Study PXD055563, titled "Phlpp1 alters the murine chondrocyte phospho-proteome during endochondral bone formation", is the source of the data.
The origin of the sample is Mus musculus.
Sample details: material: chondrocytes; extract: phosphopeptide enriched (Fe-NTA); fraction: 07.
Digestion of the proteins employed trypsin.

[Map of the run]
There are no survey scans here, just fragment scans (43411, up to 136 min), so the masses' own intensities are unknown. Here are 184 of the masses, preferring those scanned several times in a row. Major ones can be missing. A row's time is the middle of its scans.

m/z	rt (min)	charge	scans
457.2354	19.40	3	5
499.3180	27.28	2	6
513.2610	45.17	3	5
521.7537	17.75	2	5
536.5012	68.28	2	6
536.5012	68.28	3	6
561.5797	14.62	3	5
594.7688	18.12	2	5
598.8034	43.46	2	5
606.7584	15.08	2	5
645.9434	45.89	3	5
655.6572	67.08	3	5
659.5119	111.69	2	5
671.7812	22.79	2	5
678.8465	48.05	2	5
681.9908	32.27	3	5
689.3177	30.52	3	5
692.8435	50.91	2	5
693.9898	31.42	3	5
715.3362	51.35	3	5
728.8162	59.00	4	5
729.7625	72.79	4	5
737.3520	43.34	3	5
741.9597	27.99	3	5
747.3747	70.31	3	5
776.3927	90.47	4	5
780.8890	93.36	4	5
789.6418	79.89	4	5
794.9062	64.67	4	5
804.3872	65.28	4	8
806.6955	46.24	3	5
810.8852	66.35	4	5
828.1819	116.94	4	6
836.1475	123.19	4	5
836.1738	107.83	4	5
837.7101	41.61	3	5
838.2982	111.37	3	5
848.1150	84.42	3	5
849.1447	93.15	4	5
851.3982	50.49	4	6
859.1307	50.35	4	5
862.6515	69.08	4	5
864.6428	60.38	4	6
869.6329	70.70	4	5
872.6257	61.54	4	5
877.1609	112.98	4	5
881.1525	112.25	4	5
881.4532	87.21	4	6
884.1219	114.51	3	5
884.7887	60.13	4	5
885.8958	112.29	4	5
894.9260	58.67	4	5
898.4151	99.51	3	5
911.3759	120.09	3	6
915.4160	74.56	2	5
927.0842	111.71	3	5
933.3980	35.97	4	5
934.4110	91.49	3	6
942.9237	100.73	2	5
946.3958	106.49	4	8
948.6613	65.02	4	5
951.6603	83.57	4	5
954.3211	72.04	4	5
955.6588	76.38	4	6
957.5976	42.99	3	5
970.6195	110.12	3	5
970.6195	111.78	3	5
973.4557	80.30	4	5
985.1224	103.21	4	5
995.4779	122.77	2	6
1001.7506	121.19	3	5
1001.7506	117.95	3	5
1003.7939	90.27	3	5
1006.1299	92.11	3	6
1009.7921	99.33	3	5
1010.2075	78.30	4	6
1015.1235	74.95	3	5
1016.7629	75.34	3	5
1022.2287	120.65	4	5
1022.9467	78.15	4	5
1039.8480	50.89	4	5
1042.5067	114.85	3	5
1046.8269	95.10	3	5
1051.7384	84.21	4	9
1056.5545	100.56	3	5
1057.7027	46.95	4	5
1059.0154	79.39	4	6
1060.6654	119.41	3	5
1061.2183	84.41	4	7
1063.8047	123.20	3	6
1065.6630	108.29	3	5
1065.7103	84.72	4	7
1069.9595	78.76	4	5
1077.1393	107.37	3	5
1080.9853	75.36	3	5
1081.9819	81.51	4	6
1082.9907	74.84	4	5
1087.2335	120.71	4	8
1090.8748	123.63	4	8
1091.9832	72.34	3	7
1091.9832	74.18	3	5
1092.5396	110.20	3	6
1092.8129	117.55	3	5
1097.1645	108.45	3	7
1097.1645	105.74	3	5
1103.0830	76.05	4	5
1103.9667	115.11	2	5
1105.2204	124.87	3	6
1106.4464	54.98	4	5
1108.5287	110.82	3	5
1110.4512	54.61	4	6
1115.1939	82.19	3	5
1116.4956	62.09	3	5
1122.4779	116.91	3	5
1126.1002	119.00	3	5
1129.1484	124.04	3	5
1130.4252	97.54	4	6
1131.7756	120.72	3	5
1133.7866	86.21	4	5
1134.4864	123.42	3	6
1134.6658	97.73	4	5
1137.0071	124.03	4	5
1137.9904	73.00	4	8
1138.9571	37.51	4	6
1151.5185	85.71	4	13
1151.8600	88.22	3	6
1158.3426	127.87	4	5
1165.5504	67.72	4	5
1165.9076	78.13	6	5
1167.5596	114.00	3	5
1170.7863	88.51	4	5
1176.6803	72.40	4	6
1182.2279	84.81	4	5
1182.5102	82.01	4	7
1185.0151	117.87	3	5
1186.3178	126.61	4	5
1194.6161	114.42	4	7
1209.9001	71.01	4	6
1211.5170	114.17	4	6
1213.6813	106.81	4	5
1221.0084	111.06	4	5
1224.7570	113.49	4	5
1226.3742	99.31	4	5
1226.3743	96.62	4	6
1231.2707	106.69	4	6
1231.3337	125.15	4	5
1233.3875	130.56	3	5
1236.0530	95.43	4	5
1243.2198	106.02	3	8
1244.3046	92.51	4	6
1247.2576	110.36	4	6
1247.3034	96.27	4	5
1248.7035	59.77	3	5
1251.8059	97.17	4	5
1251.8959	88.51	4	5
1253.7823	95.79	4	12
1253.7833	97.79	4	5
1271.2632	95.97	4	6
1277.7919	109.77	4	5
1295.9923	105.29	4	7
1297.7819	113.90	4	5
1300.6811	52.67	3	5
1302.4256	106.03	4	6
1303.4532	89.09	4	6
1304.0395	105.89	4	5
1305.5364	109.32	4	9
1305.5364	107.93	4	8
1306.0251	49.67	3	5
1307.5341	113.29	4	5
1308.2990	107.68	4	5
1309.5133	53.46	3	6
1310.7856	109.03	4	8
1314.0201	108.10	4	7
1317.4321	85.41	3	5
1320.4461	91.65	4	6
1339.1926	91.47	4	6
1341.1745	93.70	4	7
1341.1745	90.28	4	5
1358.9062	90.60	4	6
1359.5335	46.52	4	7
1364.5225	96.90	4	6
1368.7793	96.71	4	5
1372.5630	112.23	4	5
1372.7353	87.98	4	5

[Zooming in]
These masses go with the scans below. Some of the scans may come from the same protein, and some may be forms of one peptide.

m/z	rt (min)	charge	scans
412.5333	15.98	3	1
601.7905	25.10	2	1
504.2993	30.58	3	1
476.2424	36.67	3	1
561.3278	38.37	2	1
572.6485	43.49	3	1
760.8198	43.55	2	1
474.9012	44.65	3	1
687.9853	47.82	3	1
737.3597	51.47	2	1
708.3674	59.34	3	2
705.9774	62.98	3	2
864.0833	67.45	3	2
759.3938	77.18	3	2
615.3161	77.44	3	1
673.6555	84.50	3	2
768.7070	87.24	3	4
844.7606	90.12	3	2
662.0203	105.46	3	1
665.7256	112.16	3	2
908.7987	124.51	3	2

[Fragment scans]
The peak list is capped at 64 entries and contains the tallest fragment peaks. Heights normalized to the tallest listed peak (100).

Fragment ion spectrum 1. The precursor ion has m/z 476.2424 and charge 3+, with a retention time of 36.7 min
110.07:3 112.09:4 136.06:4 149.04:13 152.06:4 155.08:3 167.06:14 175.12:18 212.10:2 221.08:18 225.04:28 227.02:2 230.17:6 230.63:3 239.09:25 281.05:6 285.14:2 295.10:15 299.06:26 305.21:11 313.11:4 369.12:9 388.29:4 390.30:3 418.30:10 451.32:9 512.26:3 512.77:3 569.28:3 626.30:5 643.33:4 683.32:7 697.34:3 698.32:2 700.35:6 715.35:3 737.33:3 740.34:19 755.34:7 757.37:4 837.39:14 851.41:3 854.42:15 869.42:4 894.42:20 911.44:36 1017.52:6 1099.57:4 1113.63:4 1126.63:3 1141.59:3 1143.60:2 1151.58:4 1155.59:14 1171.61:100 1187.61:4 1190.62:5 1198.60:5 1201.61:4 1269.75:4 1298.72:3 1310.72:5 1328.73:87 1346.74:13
ID: [TMTpro]-LGPGGGGS[Phospho]RER
Probability correct: 90%
Protein: Transmembrane protein 11, mitochondrial (Tmem11, Q8BK08)
Interpreted peaks: 175.12 is y1 +R, 230.63 is y3 2+ +RE, 418.30 is b1 +[TMTpro]-L, 643.33 is y6-H3PO4, 700.35 is y7-H3PO4, 757.37 is y8-H3PO4, 854.42 is y9-H3PO4, 911.44 is y10-H3PO4, 390.30 is a1, 112.09 is imm R-NH3, 305.21 is tag ion

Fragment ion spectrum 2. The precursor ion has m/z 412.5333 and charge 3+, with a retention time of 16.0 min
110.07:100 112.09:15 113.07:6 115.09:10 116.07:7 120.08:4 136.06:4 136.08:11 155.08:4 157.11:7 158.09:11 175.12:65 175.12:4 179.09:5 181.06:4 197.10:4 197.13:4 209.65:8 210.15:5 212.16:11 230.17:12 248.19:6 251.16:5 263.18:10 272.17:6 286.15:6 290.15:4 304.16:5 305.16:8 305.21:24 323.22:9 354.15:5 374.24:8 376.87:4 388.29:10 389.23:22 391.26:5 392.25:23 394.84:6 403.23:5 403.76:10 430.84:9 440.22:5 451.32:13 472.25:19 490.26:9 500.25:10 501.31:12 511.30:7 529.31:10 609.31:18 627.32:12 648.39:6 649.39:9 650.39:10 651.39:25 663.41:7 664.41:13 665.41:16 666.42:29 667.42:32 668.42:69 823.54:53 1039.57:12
ID: [TMTpro]-SHHS[Phospho]LDR
Probability correct: 95%
Protein: Fatty acid synthase (Fasn, P19096)
Interpreted peaks: 175.12 is y1 +R, 290.15 is y2 +D, 403.23 is y3 +L, 354.15 is y5 2+ +HS[Phospho], 392.25 is b1 +[TMTpro]-S, 529.31 is b2 +H, 157.11 is y1-H2O, 158.09 is y1-NH3, 472.25 is y4-H3PO4, 609.31 is y5-H3PO4, 305.16 is y5-H3PO4 2+, 511.30 is b2-H2O, 501.31 is a2, 110.07 is imm H, 112.09 is imm R-NH3, 305.21 is tag ion

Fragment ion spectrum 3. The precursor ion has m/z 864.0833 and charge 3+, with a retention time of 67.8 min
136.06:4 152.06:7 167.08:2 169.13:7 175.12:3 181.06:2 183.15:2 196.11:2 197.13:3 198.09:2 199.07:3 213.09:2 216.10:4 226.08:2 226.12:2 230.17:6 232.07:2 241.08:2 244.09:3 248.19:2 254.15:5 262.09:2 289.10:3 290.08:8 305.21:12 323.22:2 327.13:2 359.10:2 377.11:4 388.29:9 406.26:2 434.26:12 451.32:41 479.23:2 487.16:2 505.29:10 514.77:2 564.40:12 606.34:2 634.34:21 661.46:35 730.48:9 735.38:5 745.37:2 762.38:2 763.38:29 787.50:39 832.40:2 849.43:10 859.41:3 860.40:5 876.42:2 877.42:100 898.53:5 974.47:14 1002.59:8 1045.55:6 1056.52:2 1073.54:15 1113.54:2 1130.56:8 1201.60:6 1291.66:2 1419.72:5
ID: [TMTpro]-EAEENPVGAC[Carbamidomethyl]ESQGS[Phospho]PLK[TMTpro]
Probability correct: 99%
Protein: SH3 and PX domain-containing protein 2A (Sh3pxd2a, O89032)
Interpreted peaks: 451.32 is y1 +K[TMTpro], 564.40 is y2 +L, 661.46 is y3 +P, 434.26 is b1 +[TMTpro]-E, 505.29 is b2 +A, 634.34 is b3 +E, 763.38 is b4 +E, 877.42 is b5 +N, 974.47 is b6 +P, 1073.54 is b7 +V, 1130.56 is b8 +G, 1201.60 is b9 +A, 730.48 is y4-H3PO4, 787.50 is y5-H3PO4, 1002.59 is y7-H3PO4, 1291.66 is y9-H3PO4, 1419.72 is y11-H3PO4, 745.37 is b4-H2O, 859.41 is b5-H2O, 860.40 is b5-NH3, 1056.52 is b7-NH3, 1113.54 is b8-NH3, 406.26 is a1, 606.34 is a3, 735.38 is a4, 849.43 is a5, 1045.55 is a7, 169.13 is internal PV-CO, 197.13 is internal PV, 198.09 is internal SQ-H2O, 216.10 is internal SQ, 226.08 is internal EN-H2O, 232.07 is internal AC[Carbamidomethyl], 244.09 is internal EN, 254.15 is internal PVG, 262.09 is internal C[Carbamidomethyl]E-CO, 289.10 is internal GAC[Carbamidomethyl], 290.08 is internal C[Carbamidomethyl]E, 359.10 is internal C[Carbamidomethyl]ES-H2O, 377.11 is internal C[Carbamidomethyl]ES, 305.21 is tag ion

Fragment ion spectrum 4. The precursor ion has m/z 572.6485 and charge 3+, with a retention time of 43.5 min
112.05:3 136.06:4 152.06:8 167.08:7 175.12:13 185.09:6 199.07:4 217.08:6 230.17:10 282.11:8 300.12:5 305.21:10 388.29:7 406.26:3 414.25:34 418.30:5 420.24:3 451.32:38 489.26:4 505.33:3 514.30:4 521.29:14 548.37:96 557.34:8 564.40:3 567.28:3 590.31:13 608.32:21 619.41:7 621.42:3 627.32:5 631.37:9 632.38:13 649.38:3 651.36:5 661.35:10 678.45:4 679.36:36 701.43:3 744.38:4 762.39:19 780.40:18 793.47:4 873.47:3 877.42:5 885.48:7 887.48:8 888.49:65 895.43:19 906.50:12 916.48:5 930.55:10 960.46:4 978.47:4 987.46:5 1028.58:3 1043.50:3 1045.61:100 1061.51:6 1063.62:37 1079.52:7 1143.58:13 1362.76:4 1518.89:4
ID: [TMTpro]-TDSATDTTAPK[TMTpro]
Probability correct: 99%
Protein: Fatty acid synthase (Fasn, P19096)
Interpreted peaks: 451.32 is y1 +K[TMTpro], 548.37 is y2 +P, 619.41 is y3 +A, 406.26 is b1 +[TMTpro]-T, 521.29 is b2 +D, 608.32 is b3 +S, 679.36 is b4 +A, 780.40 is b5 +T, 895.43 is b6 +D, 590.31 is b3-H2O, 661.35 is b4-H2O, 762.39 is b5-H2O, 877.42 is b6-H2O, 978.47 is b7-H2O, 1079.52 is b8-H2O, 651.36 is a4, 305.21 is tag ion

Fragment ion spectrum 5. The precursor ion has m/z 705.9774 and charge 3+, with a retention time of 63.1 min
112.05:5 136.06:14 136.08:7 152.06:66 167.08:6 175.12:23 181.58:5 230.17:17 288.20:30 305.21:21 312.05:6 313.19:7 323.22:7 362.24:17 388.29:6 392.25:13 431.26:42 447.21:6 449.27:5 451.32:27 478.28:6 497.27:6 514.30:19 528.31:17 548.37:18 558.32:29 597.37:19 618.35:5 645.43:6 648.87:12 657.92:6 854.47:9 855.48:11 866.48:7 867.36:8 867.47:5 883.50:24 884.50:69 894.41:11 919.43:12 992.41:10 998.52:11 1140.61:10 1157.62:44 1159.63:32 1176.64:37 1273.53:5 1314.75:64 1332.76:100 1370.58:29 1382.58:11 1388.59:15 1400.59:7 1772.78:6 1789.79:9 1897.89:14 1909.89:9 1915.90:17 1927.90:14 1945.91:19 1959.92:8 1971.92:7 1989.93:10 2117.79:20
ID: unassigned

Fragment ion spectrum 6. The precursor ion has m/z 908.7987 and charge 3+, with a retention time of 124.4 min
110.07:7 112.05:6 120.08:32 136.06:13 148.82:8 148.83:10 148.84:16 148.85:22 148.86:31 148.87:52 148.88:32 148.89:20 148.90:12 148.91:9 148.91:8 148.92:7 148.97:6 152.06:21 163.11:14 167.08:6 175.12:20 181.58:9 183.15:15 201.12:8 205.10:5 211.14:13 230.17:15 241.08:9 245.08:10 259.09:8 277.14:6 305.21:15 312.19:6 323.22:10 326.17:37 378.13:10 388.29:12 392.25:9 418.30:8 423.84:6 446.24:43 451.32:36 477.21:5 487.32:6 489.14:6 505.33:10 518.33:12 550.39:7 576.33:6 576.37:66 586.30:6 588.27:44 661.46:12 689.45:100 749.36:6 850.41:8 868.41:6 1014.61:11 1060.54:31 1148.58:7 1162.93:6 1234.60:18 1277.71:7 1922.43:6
ID: unassigned

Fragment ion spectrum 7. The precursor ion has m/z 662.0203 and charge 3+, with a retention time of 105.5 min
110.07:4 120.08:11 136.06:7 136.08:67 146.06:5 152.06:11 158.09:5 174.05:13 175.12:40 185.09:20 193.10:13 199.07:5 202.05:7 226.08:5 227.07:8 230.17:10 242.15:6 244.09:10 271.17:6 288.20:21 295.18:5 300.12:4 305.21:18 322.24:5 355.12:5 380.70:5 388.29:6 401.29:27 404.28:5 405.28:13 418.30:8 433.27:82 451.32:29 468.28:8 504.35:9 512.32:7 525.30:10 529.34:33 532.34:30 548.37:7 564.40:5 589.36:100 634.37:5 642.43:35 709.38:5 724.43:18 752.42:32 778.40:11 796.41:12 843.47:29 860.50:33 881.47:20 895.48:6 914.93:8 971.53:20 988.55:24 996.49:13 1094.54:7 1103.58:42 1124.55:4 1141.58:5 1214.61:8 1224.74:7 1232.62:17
ID: [TMTpro]-QVGYEDQW[Dioxidation]LQLLR
Probability correct: 90%
Protein: Multifunctional procollagen lysine hydroxylase and glycosyltransferase LH3 (Plod3, Q9R0E1)
Interpreted peaks: 175.12 is y1 +R, 288.20 is y2 +L, 401.29 is y3 +L, 529.34 is y4 +Q, 642.43 is y5 +L, 860.50 is y6 +W[Dioxidation], 988.55 is y7 +Q, 1103.58 is y8 +D, 1232.62 is y9 +E, 433.27 is b1 +[TMTpro]-Q, 532.34 is b2 +V, 589.36 is b3 +G, 752.42 is b4 +Y, 881.47 is b5 +E, 996.49 is b6 +D, 1124.55 is b7 +Q, 158.09 is y1-NH3, 271.17 is y2-NH3, 512.32 is y4-NH3, 843.47 is y6-NH3, 971.53 is y7-NH3, 1214.61 is y9-H2O, 405.28 is a1, 504.35 is a2, 724.43 is a4, 242.15 is internal LQ, 244.09 is internal DQ, 136.08 is imm Y, 305.21 is tag ion

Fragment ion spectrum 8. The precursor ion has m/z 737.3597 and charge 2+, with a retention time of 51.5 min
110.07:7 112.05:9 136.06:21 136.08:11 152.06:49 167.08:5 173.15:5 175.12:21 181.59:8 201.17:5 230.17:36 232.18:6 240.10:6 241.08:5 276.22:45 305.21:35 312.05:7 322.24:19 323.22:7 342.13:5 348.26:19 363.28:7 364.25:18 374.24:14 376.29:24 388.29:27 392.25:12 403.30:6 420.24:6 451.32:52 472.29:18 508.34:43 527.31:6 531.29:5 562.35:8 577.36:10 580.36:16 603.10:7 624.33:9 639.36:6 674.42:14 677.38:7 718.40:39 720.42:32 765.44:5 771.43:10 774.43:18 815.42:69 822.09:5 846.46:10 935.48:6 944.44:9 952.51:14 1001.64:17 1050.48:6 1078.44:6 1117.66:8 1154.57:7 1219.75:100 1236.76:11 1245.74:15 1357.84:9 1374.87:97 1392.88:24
ID: no confident match

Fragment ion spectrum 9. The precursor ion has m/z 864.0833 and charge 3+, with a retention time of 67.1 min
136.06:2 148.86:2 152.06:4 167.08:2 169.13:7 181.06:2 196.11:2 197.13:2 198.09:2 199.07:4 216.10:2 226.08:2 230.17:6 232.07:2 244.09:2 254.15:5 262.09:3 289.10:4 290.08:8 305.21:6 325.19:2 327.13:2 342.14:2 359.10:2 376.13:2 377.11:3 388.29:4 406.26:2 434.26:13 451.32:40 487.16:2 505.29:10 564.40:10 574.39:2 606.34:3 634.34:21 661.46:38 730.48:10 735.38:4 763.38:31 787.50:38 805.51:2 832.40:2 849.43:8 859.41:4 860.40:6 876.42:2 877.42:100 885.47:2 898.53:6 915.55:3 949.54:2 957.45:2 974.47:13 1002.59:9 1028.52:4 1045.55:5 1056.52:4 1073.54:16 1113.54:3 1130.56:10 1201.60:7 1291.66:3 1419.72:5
The same precursor as scan 3. Recurring here: that scan's b5, b6, b7, b8, b9, y1, y2 and y3.
ID: [TMTpro]-EAEENPVGAC[Carbamidomethyl]ESQGS[Phospho]PLK[TMTpro]
Probability correct: 99%
Protein: SH3 and PX domain-containing protein 2A (Sh3pxd2a, O89032)
Interpreted peaks: 451.32 is y1 +K[TMTpro], 564.40 is y2 +L, 661.46 is y3 +P, 885.47 is y5 +GS[Phospho], 434.26 is b1 +[TMTpro]-E, 505.29 is b2 +A, 634.34 is b3 +E, 763.38 is b4 +E, 877.42 is b5 +N, 974.47 is b6 +P, 1073.54 is b7 +V, 1130.56 is b8 +G, 1201.60 is b9 +A, 730.48 is y4-H3PO4, 787.50 is y5-H3PO4, 915.55 is y6-H3PO4, 1002.59 is y7-H3PO4, 1291.66 is y9-H3PO4, 1419.72 is y11-H3PO4, 859.41 is b5-H2O, 860.40 is b5-NH3, 957.45 is b6-NH3, 1056.52 is b7-NH3, 1113.54 is b8-NH3, 406.26 is a1, 606.34 is a3, 735.38 is a4, 849.43 is a5, 1045.55 is a7, 169.13 is internal PV-CO, 197.13 is internal PV, 198.09 is internal SQ-H2O, 216.10 is internal SQ, 226.08 is internal EN-H2O, 232.07 is internal AC[Carbamidomethyl], 244.09 is internal EN, 254.15 is internal PVG, 262.09 is internal C[Carbamidomethyl]E-CO, 289.10 is internal GAC[Carbamidomethyl], 290.08 is internal C[Carbamidomethyl]E, 325.19 is internal PVGA, 359.10 is internal C[Carbamidomethyl]ES-H2O, 377.11 is internal C[Carbamidomethyl]ES, 305.21 is tag ion

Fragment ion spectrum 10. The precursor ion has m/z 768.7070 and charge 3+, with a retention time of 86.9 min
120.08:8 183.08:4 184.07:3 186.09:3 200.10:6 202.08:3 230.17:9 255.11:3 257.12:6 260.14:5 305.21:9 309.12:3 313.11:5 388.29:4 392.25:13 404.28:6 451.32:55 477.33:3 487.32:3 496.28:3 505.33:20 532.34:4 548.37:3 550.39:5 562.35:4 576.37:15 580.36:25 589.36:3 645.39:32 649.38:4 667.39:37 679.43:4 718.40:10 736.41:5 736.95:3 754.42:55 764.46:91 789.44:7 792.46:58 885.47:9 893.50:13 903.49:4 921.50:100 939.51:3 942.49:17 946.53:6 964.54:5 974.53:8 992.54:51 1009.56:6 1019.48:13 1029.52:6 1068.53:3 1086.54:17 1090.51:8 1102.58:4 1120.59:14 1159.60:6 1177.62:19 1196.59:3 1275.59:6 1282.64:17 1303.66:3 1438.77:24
ID: [TMTpro]-SLAS[Phospho]FEAQGSGMSSEK[TMTpro]
Probability correct: 99%
Protein: Protein ITPRID2 (Itprid2, Q922B9)
Interpreted peaks: 451.32 is y1 +K[TMTpro], 580.36 is y2 +E, 667.39 is y3 +S, 754.42 is y4 +S, 885.47 is y5 +M, 942.49 is y6 +G, 1029.52 is y7 +S, 1086.54 is y8 +G, 392.25 is b1 +[TMTpro]-S, 505.33 is b2 +L, 576.37 is b3 +A, 1019.48 is b6 +S[Phospho]FE, 1090.51 is b7 +A, 1275.59 is b9 +QG, 562.35 is y2-H2O, 649.38 is y3-H2O, 736.41 is y4-H2O, 1068.53 is y8-H2O, 1196.59 is y9-H2O, 487.32 is b2-H2O, 645.39 is b4-H3PO4, 792.46 is b5-H3PO4, 921.50 is b6-H3PO4, 992.54 is b7-H3PO4, 1120.59 is b8-H3PO4, 1177.62 is b9-H3PO4, 477.33 is a2, 548.37 is a3, 184.07 is internal GSG-H2O, 186.09 is internal QG, 200.10 is internal AQ, 202.08 is internal GSG, 257.12 is internal AQG, 120.08 is imm F, 305.21 is tag ion

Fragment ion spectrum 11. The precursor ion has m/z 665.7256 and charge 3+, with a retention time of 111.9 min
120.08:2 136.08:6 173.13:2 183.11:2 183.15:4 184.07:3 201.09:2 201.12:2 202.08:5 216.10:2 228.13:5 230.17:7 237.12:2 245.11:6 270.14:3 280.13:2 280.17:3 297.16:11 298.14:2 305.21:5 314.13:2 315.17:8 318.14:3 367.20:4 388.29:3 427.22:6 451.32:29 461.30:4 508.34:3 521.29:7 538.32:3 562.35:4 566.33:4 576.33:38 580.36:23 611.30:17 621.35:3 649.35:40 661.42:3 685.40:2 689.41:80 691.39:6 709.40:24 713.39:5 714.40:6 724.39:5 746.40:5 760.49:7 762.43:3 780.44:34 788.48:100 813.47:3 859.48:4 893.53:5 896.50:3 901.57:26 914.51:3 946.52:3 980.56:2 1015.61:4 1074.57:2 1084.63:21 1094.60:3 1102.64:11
ID: [TMTpro]-GVDLVLNSLAEEK[TMTpro]
Probability correct: 99%
Protein: Fatty acid synthase (Fasn, P19096)
Interpreted peaks: 451.32 is y1 +K[TMTpro], 580.36 is y2 +E, 709.40 is y3 +E, 780.44 is y4 +A, 893.53 is y5 +L, 980.56 is y6 +S, 1094.60 is y7 +N, 461.30 is b2 +[TMTpro]-GV, 576.33 is b3 +D, 689.41 is b4 +L, 788.48 is b5 +V, 901.57 is b6 +L, 1015.61 is b7 +N, 1102.64 is b8 +S, 562.35 is y2-H2O, 691.39 is y3-H2O, 762.43 is y4-H2O, 1084.63 is b8-H2O, 661.42 is a4, 760.49 is a5, 173.13 is internal SL-CO, 183.11 is internal SL-H2O, 184.07 is internal NS-H2O, 201.09 is internal AE, 201.12 is internal SL, 202.08 is internal NS, 228.13 is internal LN, 297.16 is internal LNS-H2O, 315.17 is internal LNS, 305.21 is tag ion

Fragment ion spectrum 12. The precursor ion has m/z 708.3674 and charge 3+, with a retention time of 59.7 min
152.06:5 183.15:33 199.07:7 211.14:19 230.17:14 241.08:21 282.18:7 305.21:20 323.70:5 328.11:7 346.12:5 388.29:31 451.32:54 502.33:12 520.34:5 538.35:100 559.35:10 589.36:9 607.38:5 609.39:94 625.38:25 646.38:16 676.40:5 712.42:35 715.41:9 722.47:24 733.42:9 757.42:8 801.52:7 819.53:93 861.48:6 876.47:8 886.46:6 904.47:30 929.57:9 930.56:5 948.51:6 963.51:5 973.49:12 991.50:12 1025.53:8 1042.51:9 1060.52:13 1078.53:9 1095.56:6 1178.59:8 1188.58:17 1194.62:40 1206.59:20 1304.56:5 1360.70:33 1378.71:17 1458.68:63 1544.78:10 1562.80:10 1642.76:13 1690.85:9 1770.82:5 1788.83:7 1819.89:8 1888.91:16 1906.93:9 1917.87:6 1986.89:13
ID: [Acetyl]-SESGS[Phospho]K[TMTpro]SSQPLASK[TMTpro]
Probability correct: 45%
Alternative assignments: [Acetyl]-SESGSK[TMTpro]S[Phospho]SQPLASK[TMTpro] (confidence 20%); [Acetyl]-S[Phospho]ESGSK[TMTpro]SSQPLASK[TMTpro] (confidence 20%); [Acetyl]-SESGSK[TMTpro]SS[Phospho]QPLASK[TMTpro] (confidence 10%)
Protein: High mobility group protein HMG-I/HMG-Y (Hmga1, P17095)
Interpreted peaks (top candidate): 451.32 is y1 +K[TMTpro], 538.35 is y2 +S, 609.39 is y3 +A, 722.47 is y4 +L, 819.53 is y5 +P, 346.12 is b3 +[Acetyl]-SES, 1304.56 is b9, 520.34 is y2-H2O, 801.52 is y5-H2O, 929.57 is y6-H2O, 930.56 is y6-NH3, 241.08 is b2-H2O, 328.11 is b3-H2O, 904.47 is b6-H3PO4, 991.50 is b7-H3PO4, 1078.53 is b8-H3PO4, 1206.59 is b9-H3PO4, 183.15 is internal PL-CO, 211.14 is internal PL, 282.18 is internal PLA, 589.36 is internal K[TMTpro]SS-H2O, 607.38 is internal K[TMTpro]SS, 305.21 is tag ion

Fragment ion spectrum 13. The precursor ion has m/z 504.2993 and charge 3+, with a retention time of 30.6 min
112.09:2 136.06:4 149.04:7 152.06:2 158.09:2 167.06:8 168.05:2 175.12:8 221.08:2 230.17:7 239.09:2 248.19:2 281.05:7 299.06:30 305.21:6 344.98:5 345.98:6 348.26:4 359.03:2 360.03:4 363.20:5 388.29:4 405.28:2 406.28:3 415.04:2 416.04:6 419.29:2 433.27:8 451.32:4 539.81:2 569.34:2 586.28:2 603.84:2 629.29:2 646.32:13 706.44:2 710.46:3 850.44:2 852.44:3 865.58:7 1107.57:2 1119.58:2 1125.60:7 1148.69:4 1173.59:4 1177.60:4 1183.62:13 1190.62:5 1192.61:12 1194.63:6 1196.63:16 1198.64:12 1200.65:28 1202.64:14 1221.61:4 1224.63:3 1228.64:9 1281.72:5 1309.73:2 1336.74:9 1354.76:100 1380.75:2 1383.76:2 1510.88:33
ID: [TMTpro]-QK[TMTpro]PGETSR
Probability correct: 90%
Protein: Activated RNA polymerase II transcriptional coactivator p15 (Sub1, P11031)
Interpreted peaks: 175.12 is y1 +R, 363.20 is y3 +TS, 646.32 is y6 +PGE, 539.81 is y7 2+ +K[TMTpro], 433.27 is b1 +[TMTpro]-Q, 865.58 is b2 +K[TMTpro], 1148.69 is b5 +PGE, 158.09 is y1-NH3, 629.29 is y6-NH3, 405.28 is a1, 1510.88 is prec, 112.09 is imm R-NH3, 305.21 is tag ion

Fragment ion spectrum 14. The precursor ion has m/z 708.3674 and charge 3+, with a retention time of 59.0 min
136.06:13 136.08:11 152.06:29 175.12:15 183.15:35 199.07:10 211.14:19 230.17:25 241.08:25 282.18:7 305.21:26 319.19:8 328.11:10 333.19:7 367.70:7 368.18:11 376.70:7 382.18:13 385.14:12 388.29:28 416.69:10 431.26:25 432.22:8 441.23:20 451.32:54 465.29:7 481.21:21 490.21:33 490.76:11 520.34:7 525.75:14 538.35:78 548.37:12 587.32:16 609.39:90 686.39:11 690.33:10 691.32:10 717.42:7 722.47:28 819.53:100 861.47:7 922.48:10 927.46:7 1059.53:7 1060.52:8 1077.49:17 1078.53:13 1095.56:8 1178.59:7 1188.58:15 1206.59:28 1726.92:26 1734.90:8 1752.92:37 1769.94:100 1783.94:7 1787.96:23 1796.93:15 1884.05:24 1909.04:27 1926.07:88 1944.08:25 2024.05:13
ID: [Acetyl]-SESGSK[TMTpro]S[Phospho]SQPLASK[TMTpro]
Probability correct: 55%
Alternative assignments: [Acetyl]-SESGSK[TMTpro]SS[Phospho]QPLASK[TMTpro] (confidence 25%); [Acetyl]-S[Phospho]ESGSK[TMTpro]SSQPLASK[TMTpro] (confidence 10%); [Acetyl]-SES[Phospho]GSK[TMTpro]SSQPLASK[TMTpro] (confidence 5%)
Protein: High mobility group protein HMG-I/HMG-Y (Hmga1, P17095)
Interpreted peaks (top candidate): 451.32 is y1 +K[TMTpro], 538.35 is y2 +S, 609.39 is y3 +A, 722.47 is y4 +L, 819.53 is y5 +P, 922.48 is b6, 520.34 is y2-H2O, 465.29 is y6-H2O 2+, 241.08 is b2-H2O, 328.11 is b3-H2O, 385.14 is b4-H2O, 1078.53 is b8-H3PO4, 1206.59 is b9-H3PO4, 282.18 is internal PLA, 305.21 is tag ion

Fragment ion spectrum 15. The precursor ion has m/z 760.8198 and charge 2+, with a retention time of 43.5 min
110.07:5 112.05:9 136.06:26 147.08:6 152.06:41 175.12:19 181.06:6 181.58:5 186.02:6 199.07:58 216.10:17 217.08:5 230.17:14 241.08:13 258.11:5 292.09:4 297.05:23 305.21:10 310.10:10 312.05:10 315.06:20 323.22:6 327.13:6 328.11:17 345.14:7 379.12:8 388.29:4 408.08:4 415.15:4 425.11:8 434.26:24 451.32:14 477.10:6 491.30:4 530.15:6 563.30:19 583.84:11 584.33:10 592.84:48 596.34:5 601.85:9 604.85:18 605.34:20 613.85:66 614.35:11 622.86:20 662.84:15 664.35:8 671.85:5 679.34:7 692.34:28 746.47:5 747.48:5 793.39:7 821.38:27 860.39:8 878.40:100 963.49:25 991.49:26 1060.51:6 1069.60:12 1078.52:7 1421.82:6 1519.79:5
ID: [TMTpro]-EEEEGISQES[Phospho]
Probability correct: 99%
Protein: High mobility group protein HMG-I/HMG-Y (Hmga1, P17095)
Interpreted peaks: 186.02 is y1 +S[Phospho], 315.06 is y2 +E, 530.15 is y4 +SQ, 434.26 is b1 +[TMTpro]-E, 563.30 is b2 +E, 692.34 is b3 +E, 821.38 is b4 +E, 878.40 is b5 +G, 991.49 is b6 +I, 1078.52 is b7 +S, 217.08 is y2-H3PO4, 297.05 is y2-H2O, 345.14 is y3-H3PO4, 425.11 is y3-H2O, 860.39 is b5-H2O, 1060.51 is b7-H2O, 664.35 is a3, 793.39 is a4, 963.49 is a6, 305.21 is tag ion

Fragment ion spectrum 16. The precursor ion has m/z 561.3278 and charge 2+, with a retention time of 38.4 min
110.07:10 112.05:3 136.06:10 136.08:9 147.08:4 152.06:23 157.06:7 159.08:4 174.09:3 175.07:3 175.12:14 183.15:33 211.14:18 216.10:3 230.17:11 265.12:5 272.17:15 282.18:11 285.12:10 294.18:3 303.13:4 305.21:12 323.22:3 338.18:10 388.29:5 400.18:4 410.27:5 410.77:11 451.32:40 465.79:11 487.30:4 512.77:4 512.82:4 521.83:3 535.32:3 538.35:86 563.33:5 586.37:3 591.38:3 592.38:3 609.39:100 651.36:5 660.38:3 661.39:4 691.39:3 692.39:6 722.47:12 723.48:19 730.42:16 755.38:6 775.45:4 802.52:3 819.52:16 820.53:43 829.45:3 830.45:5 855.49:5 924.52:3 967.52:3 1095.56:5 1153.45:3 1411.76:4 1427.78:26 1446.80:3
ID: SSQPLASK[TMTpro]
Probability correct: 99%
Protein: High mobility group protein HMG-I/HMG-Y (Hmga1, P17095)
Interpreted peaks: 451.32 is y1 +K[TMTpro], 538.35 is y2 +S, 609.39 is y3 +A, 722.47 is y4 +L, 819.52 is y5 +P, 410.27 is y5 2+, 175.07 is b2 +SS, 303.13 is b3 +Q, 400.18 is b4 +P, 591.38 is y3-H2O, 157.06 is b2-H2O, 285.12 is b3-H2O, 147.08 is a2, 159.08 is internal AS, 183.15 is internal PL-CO, 211.14 is internal PL, 216.10 is internal SQ, 282.18 is internal PLA, 305.21 is tag ion

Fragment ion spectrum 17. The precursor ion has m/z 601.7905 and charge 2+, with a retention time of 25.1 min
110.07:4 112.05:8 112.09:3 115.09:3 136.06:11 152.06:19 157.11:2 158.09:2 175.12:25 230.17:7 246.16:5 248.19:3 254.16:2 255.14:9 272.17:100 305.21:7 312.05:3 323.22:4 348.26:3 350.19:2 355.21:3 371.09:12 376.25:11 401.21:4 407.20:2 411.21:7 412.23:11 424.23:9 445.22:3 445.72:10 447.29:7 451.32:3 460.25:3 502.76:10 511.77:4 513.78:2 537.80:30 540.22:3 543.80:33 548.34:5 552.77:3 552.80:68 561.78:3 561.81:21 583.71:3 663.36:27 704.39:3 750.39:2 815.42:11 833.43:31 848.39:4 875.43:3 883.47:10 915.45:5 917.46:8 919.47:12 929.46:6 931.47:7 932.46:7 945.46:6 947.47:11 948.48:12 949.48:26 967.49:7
ID: [TMTpro]-AATDST[Phospho]PR
Probability correct: 99%
Protein: Jupiter microtubule associated homolog 2 (Jpt2, Q6PGH2)
Interpreted peaks: 175.12 is y1 +R, 272.17 is y2 +P, 540.22 is y4 +ST[Phospho], 376.25 is b1 +[TMTpro]-A, 447.29 is b2 +A, 548.34 is b3 +T, 663.36 is b4 +D, 750.39 is b5 +S, 157.11 is y1-H2O, 158.09 is y1-NH3, 254.16 is y2-H2O, 255.14 is y2-NH3, 355.21 is y3-H3PO4, 833.43 is b6-H3PO4, 348.26 is a1, 552.80 is prec-H3PO4 2+, 112.09 is imm R-NH3, 305.21 is tag ion

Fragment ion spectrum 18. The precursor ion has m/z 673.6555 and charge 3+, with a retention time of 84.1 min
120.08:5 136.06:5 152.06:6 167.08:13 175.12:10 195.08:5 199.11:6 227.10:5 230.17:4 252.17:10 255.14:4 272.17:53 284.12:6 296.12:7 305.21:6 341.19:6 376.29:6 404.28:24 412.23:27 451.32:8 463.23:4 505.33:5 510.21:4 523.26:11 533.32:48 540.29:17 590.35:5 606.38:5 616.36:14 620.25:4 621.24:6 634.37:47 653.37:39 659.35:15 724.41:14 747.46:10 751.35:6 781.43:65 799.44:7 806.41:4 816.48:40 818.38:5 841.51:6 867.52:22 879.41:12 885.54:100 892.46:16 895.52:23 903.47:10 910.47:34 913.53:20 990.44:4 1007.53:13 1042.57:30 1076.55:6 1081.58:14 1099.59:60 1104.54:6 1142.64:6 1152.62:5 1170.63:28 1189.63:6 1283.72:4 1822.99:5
ID: [TMTpro]-VETLS[Phospho]PEGALQAS[Phospho]PR
Probability correct: 99%
Protein: Forkhead box protein C2 (Foxc2, Q61850)
Interpreted peaks: 175.12 is y1 +R, 272.17 is y2 +P, 510.21 is y4 +AS[Phospho], 751.35 is y6 +LQ, 879.41 is y8 +GA, 404.28 is b1 +[TMTpro]-V, 533.32 is b2 +E, 634.37 is b3 +T, 747.46 is b4 +L, 255.14 is y2-NH3, 341.19 is y3-H3PO4, 412.23 is y4-H3PO4, 540.29 is y5-H3PO4, 620.25 is y5-H2O, 621.24 is y5-NH3, 653.37 is y6-H3PO4, 724.41 is y7-H3PO4, 781.43 is y8-H3PO4, 910.47 is y9-H3PO4, 990.44 is y9-H2O, 1007.53 is y10-H3PO4, 616.36 is b3-H2O, 816.48 is b5-H3PO4, 913.53 is b6-H3PO4, 1042.57 is b7-H3PO4, 1099.59 is b8-H3PO4, 1170.63 is b9-H3PO4, 1283.72 is b10-H3PO4, 376.29 is a1, 505.33 is a2, 606.38 is a3, 199.11 is internal PE-CO, 227.10 is internal PE, 284.12 is internal PEG, 305.21 is tag ion

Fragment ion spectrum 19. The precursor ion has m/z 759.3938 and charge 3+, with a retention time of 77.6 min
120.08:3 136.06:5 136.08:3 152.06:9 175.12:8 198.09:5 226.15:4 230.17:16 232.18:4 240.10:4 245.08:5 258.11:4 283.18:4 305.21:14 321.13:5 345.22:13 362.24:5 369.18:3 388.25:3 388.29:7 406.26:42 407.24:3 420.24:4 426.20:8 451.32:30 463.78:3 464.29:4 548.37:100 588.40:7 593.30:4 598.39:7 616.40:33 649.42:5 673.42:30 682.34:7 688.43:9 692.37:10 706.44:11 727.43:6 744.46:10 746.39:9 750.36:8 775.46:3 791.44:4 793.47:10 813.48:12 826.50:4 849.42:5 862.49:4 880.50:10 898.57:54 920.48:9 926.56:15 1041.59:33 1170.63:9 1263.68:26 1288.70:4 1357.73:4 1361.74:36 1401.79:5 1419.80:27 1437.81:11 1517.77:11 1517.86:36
ID: [TMTpro]-TPLGAS[Phospho]LDEQSSGTPK[TMTpro]
Probability correct: 99%
Protein: Protein ITPRID2 (Itprid2, Q922B9)
Interpreted peaks: 451.32 is y1 +K[TMTpro], 548.37 is y2 +P, 649.42 is y3 +T, 706.44 is y4 +G, 793.47 is y5 +S, 880.50 is y6 +S, 406.26 is b1 +[TMTpro]-T, 616.40 is b3 +PL, 673.42 is b4 +G, 744.46 is b5 +A, 688.43 is y4-H2O, 775.46 is y5-H2O, 862.49 is y6-H2O, 598.39 is b3-H2O, 813.48 is b6-H3PO4, 926.56 is b7-H3PO4, 1041.59 is b8-H3PO4, 1170.63 is b9-H3PO4, 588.40 is a3, 240.10 is internal EQ-H2O, 245.08 is internal DE, 258.11 is internal EQ, 305.21 is tag ion

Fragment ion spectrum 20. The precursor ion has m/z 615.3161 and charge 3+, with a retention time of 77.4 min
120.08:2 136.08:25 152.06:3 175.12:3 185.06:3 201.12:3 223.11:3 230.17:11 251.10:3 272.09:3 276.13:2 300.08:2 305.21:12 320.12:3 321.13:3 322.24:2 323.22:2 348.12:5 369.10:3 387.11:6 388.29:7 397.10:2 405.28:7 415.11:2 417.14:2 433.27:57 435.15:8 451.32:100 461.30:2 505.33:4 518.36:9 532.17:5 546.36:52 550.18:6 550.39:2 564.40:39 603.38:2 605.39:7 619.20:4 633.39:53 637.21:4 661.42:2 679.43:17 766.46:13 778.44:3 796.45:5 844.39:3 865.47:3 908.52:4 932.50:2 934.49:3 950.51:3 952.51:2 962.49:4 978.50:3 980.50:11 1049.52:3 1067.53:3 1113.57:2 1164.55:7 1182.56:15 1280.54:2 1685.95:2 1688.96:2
ID: [TMTpro]-QLSYS[Phospho]DSDLK[TMTpro]
Probability correct: 98%
Protein: Protein tyrosine phosphatase domain-containing protein 1 (Ptpdc1, Q6NZK8)
Interpreted peaks: 451.32 is y1 +K[TMTpro], 564.40 is y2 +L, 679.43 is y3 +D, 766.46 is y4 +S, 433.27 is b1 +[TMTpro]-Q, 546.36 is b2 +L, 633.39 is b3 +S, 796.45 is b4 +Y, 1280.54 is b8, 661.42 is y3-H2O, 950.51 is y6-H3PO4, 1113.57 is y7-H3PO4, 778.44 is b4-H2O, 865.47 is b5-H3PO4, 980.50 is b6-H3PO4, 1067.53 is b7-H3PO4, 1182.56 is b8-H3PO4, 405.28 is a1, 518.36 is a2, 605.39 is a3, 201.12 is internal LS, 223.11 is internal SY-CO, 251.10 is internal SY, 136.08 is imm Y, 305.21 is tag ion

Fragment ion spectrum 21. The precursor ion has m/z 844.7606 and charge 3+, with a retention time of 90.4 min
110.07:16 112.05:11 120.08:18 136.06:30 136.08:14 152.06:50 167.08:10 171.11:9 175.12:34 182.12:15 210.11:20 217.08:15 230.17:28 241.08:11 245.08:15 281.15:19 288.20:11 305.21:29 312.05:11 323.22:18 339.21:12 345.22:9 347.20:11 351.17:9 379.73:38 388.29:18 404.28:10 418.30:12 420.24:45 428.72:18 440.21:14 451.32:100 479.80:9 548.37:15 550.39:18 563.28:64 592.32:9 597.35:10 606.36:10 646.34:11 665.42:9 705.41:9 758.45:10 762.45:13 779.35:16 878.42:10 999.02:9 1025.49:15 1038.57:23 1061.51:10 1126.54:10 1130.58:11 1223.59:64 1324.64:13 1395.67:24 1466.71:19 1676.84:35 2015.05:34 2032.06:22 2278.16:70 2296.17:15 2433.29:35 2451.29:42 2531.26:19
ID: [TMTpro]-DLRS[Phospho]PLAATPTFVTDSETAR
Probability correct: 99%
Protein: Nuclear receptor subfamily 2 group C member 1 (Nr2c1, Q505F1)
Interpreted peaks: 175.12 is y1 +R, 347.20 is y3 +TA, 563.28 is y5 +SE, 779.35 is y7 +TD, 878.42 is y8 +V, 1025.49 is y9 +F, 1126.54 is y10 +T, 1223.59 is y11 +P, 1324.64 is y12 +T, 1395.67 is y13 +A, 1466.71 is y14 +A, 1676.84 is y16 +PL, 420.24 is b1 +[TMTpro]-D, 345.22 is b3 2+ +LR, 428.72 is b4 2+ +S[Phospho], 2015.05 is y19-H3PO4, 758.45 is b4-H3PO4, 379.73 is b4-H3PO4 2+, 606.36 is b9-H3PO4 2+, 646.34 is b9-H2O 2+, 705.41 is b11-H3PO4 2+, 120.08 is imm F, 305.21 is tag ion

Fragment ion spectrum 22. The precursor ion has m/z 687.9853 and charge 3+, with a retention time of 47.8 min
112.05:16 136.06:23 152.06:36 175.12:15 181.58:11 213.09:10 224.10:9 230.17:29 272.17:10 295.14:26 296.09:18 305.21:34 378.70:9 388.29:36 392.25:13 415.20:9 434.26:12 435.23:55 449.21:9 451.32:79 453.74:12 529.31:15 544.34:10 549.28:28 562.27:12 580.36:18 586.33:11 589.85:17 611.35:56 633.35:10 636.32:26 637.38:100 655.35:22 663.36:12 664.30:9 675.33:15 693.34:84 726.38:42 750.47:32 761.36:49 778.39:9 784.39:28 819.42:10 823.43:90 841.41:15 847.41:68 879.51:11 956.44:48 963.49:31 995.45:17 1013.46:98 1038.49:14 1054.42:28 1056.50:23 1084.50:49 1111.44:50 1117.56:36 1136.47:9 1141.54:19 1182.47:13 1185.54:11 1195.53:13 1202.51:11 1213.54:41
ID: [TMTpro]-EDSGPGPGGT[Phospho]PDC[Carbamidomethyl]K[TMTpro]
Probability correct: 99%
Protein: E3 ubiquitin-protein ligase BRE1B (Rnf40, Q3U319)
Interpreted peaks: 451.32 is y1 +K[TMTpro], 611.35 is y2 +C[Carbamidomethyl], 726.38 is y3 +D, 823.43 is y4 +P, 434.26 is b1 +[TMTpro]-E, 549.28 is b2 +D, 636.32 is b3 +S, 693.34 is b4 +G, 847.41 is b6 +PG, 453.74 is y5-H3PO4 2+, 963.49 is y6-H3PO4, 1117.56 is y8-H3PO4, 675.33 is b4-H2O, 1141.54 is b10-H3PO4, 819.42 is a6, 305.21 is tag ion

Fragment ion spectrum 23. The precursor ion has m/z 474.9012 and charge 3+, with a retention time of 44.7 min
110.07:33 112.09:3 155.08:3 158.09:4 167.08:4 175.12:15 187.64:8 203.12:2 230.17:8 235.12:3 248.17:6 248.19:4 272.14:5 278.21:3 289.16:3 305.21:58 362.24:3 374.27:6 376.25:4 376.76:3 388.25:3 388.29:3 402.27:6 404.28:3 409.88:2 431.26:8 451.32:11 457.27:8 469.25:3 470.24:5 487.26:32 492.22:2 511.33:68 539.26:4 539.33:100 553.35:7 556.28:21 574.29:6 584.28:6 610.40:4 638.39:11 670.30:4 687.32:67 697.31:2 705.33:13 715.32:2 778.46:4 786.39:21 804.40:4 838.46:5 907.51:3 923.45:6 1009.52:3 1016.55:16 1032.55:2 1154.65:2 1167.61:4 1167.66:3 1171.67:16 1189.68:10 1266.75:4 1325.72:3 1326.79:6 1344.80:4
ID: [TMTpro]-PHVMS[Phospho]PTNR
Probability correct: 99%
Protein: Arginine-glutamic acid dipeptide repeats protein (Rere, Q80TZ9)
Interpreted peaks: 175.12 is y1 +R, 289.16 is y2 +N, 487.26 is y4 +PT, 402.27 is b1 +[TMTpro]-P, 539.33 is b2 +H, 638.39 is b3 +V, 158.09 is y1-NH3, 272.14 is y2-NH3, 469.25 is y4-H2O, 470.24 is y4-NH3, 556.28 is y5-H3PO4, 687.32 is y6-H3PO4, 786.39 is y7-H3PO4, 923.45 is y8-H3PO4, 838.46 is b5-H3PO4, 374.27 is a1, 511.33 is a2, 610.40 is a3, 110.07 is imm H, 112.09 is imm R-NH3, 305.21 is tag ion

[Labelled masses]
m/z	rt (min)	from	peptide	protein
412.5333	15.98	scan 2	[TMTpro]-SHHS[Phospho]LDR	Fasn
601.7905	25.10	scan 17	[TMTpro]-AATDST[Phospho]PR	Jpt2
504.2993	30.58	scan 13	[TMTpro]-QK[TMTpro]PGETSR	Sub1
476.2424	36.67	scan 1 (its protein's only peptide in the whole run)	[TMTpro]-LGPGGGGS[Phospho]RER	Tmem11 (rests on one peptide)
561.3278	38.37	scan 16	SSQPLASK[TMTpro]	Hmga1
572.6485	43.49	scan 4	[TMTpro]-TDSATDTTAPK[TMTpro]	Fasn
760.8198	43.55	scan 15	[TMTpro]-EEEEGISQES[Phospho]	Hmga1
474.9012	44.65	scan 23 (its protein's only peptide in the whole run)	[TMTpro]-PHVMS[Phospho]PTNR	Rere (rests on one peptide)
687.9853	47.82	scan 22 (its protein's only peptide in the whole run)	[TMTpro]-EDSGPGPGGT[Phospho]PDC[Carbamidomethyl]K[TMTpro]	Rnf40 (rests on one peptide)
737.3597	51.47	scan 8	unlabelled	-
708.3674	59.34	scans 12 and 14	[Acetyl]-SESGSK[TMTpro]S[Phospho]SQPLASK[TMTpro] (site uncertain)	Hmga1
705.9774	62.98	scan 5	unlabelled	-
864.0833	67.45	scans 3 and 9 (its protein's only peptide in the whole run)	[TMTpro]-EAEENPVGAC[Carbamidomethyl]ESQGS[Phospho]PLK[TMTpro]	Sh3pxd2a (rests on one peptide)
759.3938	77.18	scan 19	[TMTpro]-TPLGAS[Phospho]LDEQSSGTPK[TMTpro]	Itprid2
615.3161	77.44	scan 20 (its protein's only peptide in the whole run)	[TMTpro]-QLSYS[Phospho]DSDLK[TMTpro]	Ptpdc1 (rests on one peptide)
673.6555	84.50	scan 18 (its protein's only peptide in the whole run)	[TMTpro]-VETLS[Phospho]PEGALQAS[Phospho]PR	Foxc2 (rests on one peptide)
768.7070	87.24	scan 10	[TMTpro]-SLAS[Phospho]FEAQGSGMSSEK[TMTpro]	Itprid2
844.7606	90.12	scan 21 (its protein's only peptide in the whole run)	[TMTpro]-DLRS[Phospho]PLAATPTFVTDSETAR	Nr2c1 (rests on one peptide)
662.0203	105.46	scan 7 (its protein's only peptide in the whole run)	[TMTpro]-QVGYEDQW[Dioxidation]LQLLR	Plod3 (rests on one peptide)
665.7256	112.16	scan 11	[TMTpro]-GVDLVLNSLAEEK[TMTpro]	Fasn
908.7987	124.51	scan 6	unlabelled	-

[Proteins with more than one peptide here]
- Scans 2, 4 and 11: 3 peptides of Fatty acid synthase (Fasn, P19096). These scans cover residues 1733-1745, 2188-2198 and 2400-2406 of its 2504 residues.
- Scans 10 and 19: 2 peptides of Protein ITPRID2 (Itprid2, Q922B9). These scans cover residues 85-100 and 664-679 of its 1252 residues.
- Scans 12, 14, 15 and 16: 3 peptides of High mobility group protein HMG-I/HMG-Y (Hmga1, P17095). These scans cover residues 2-15 and 93-102 of its 107 residues.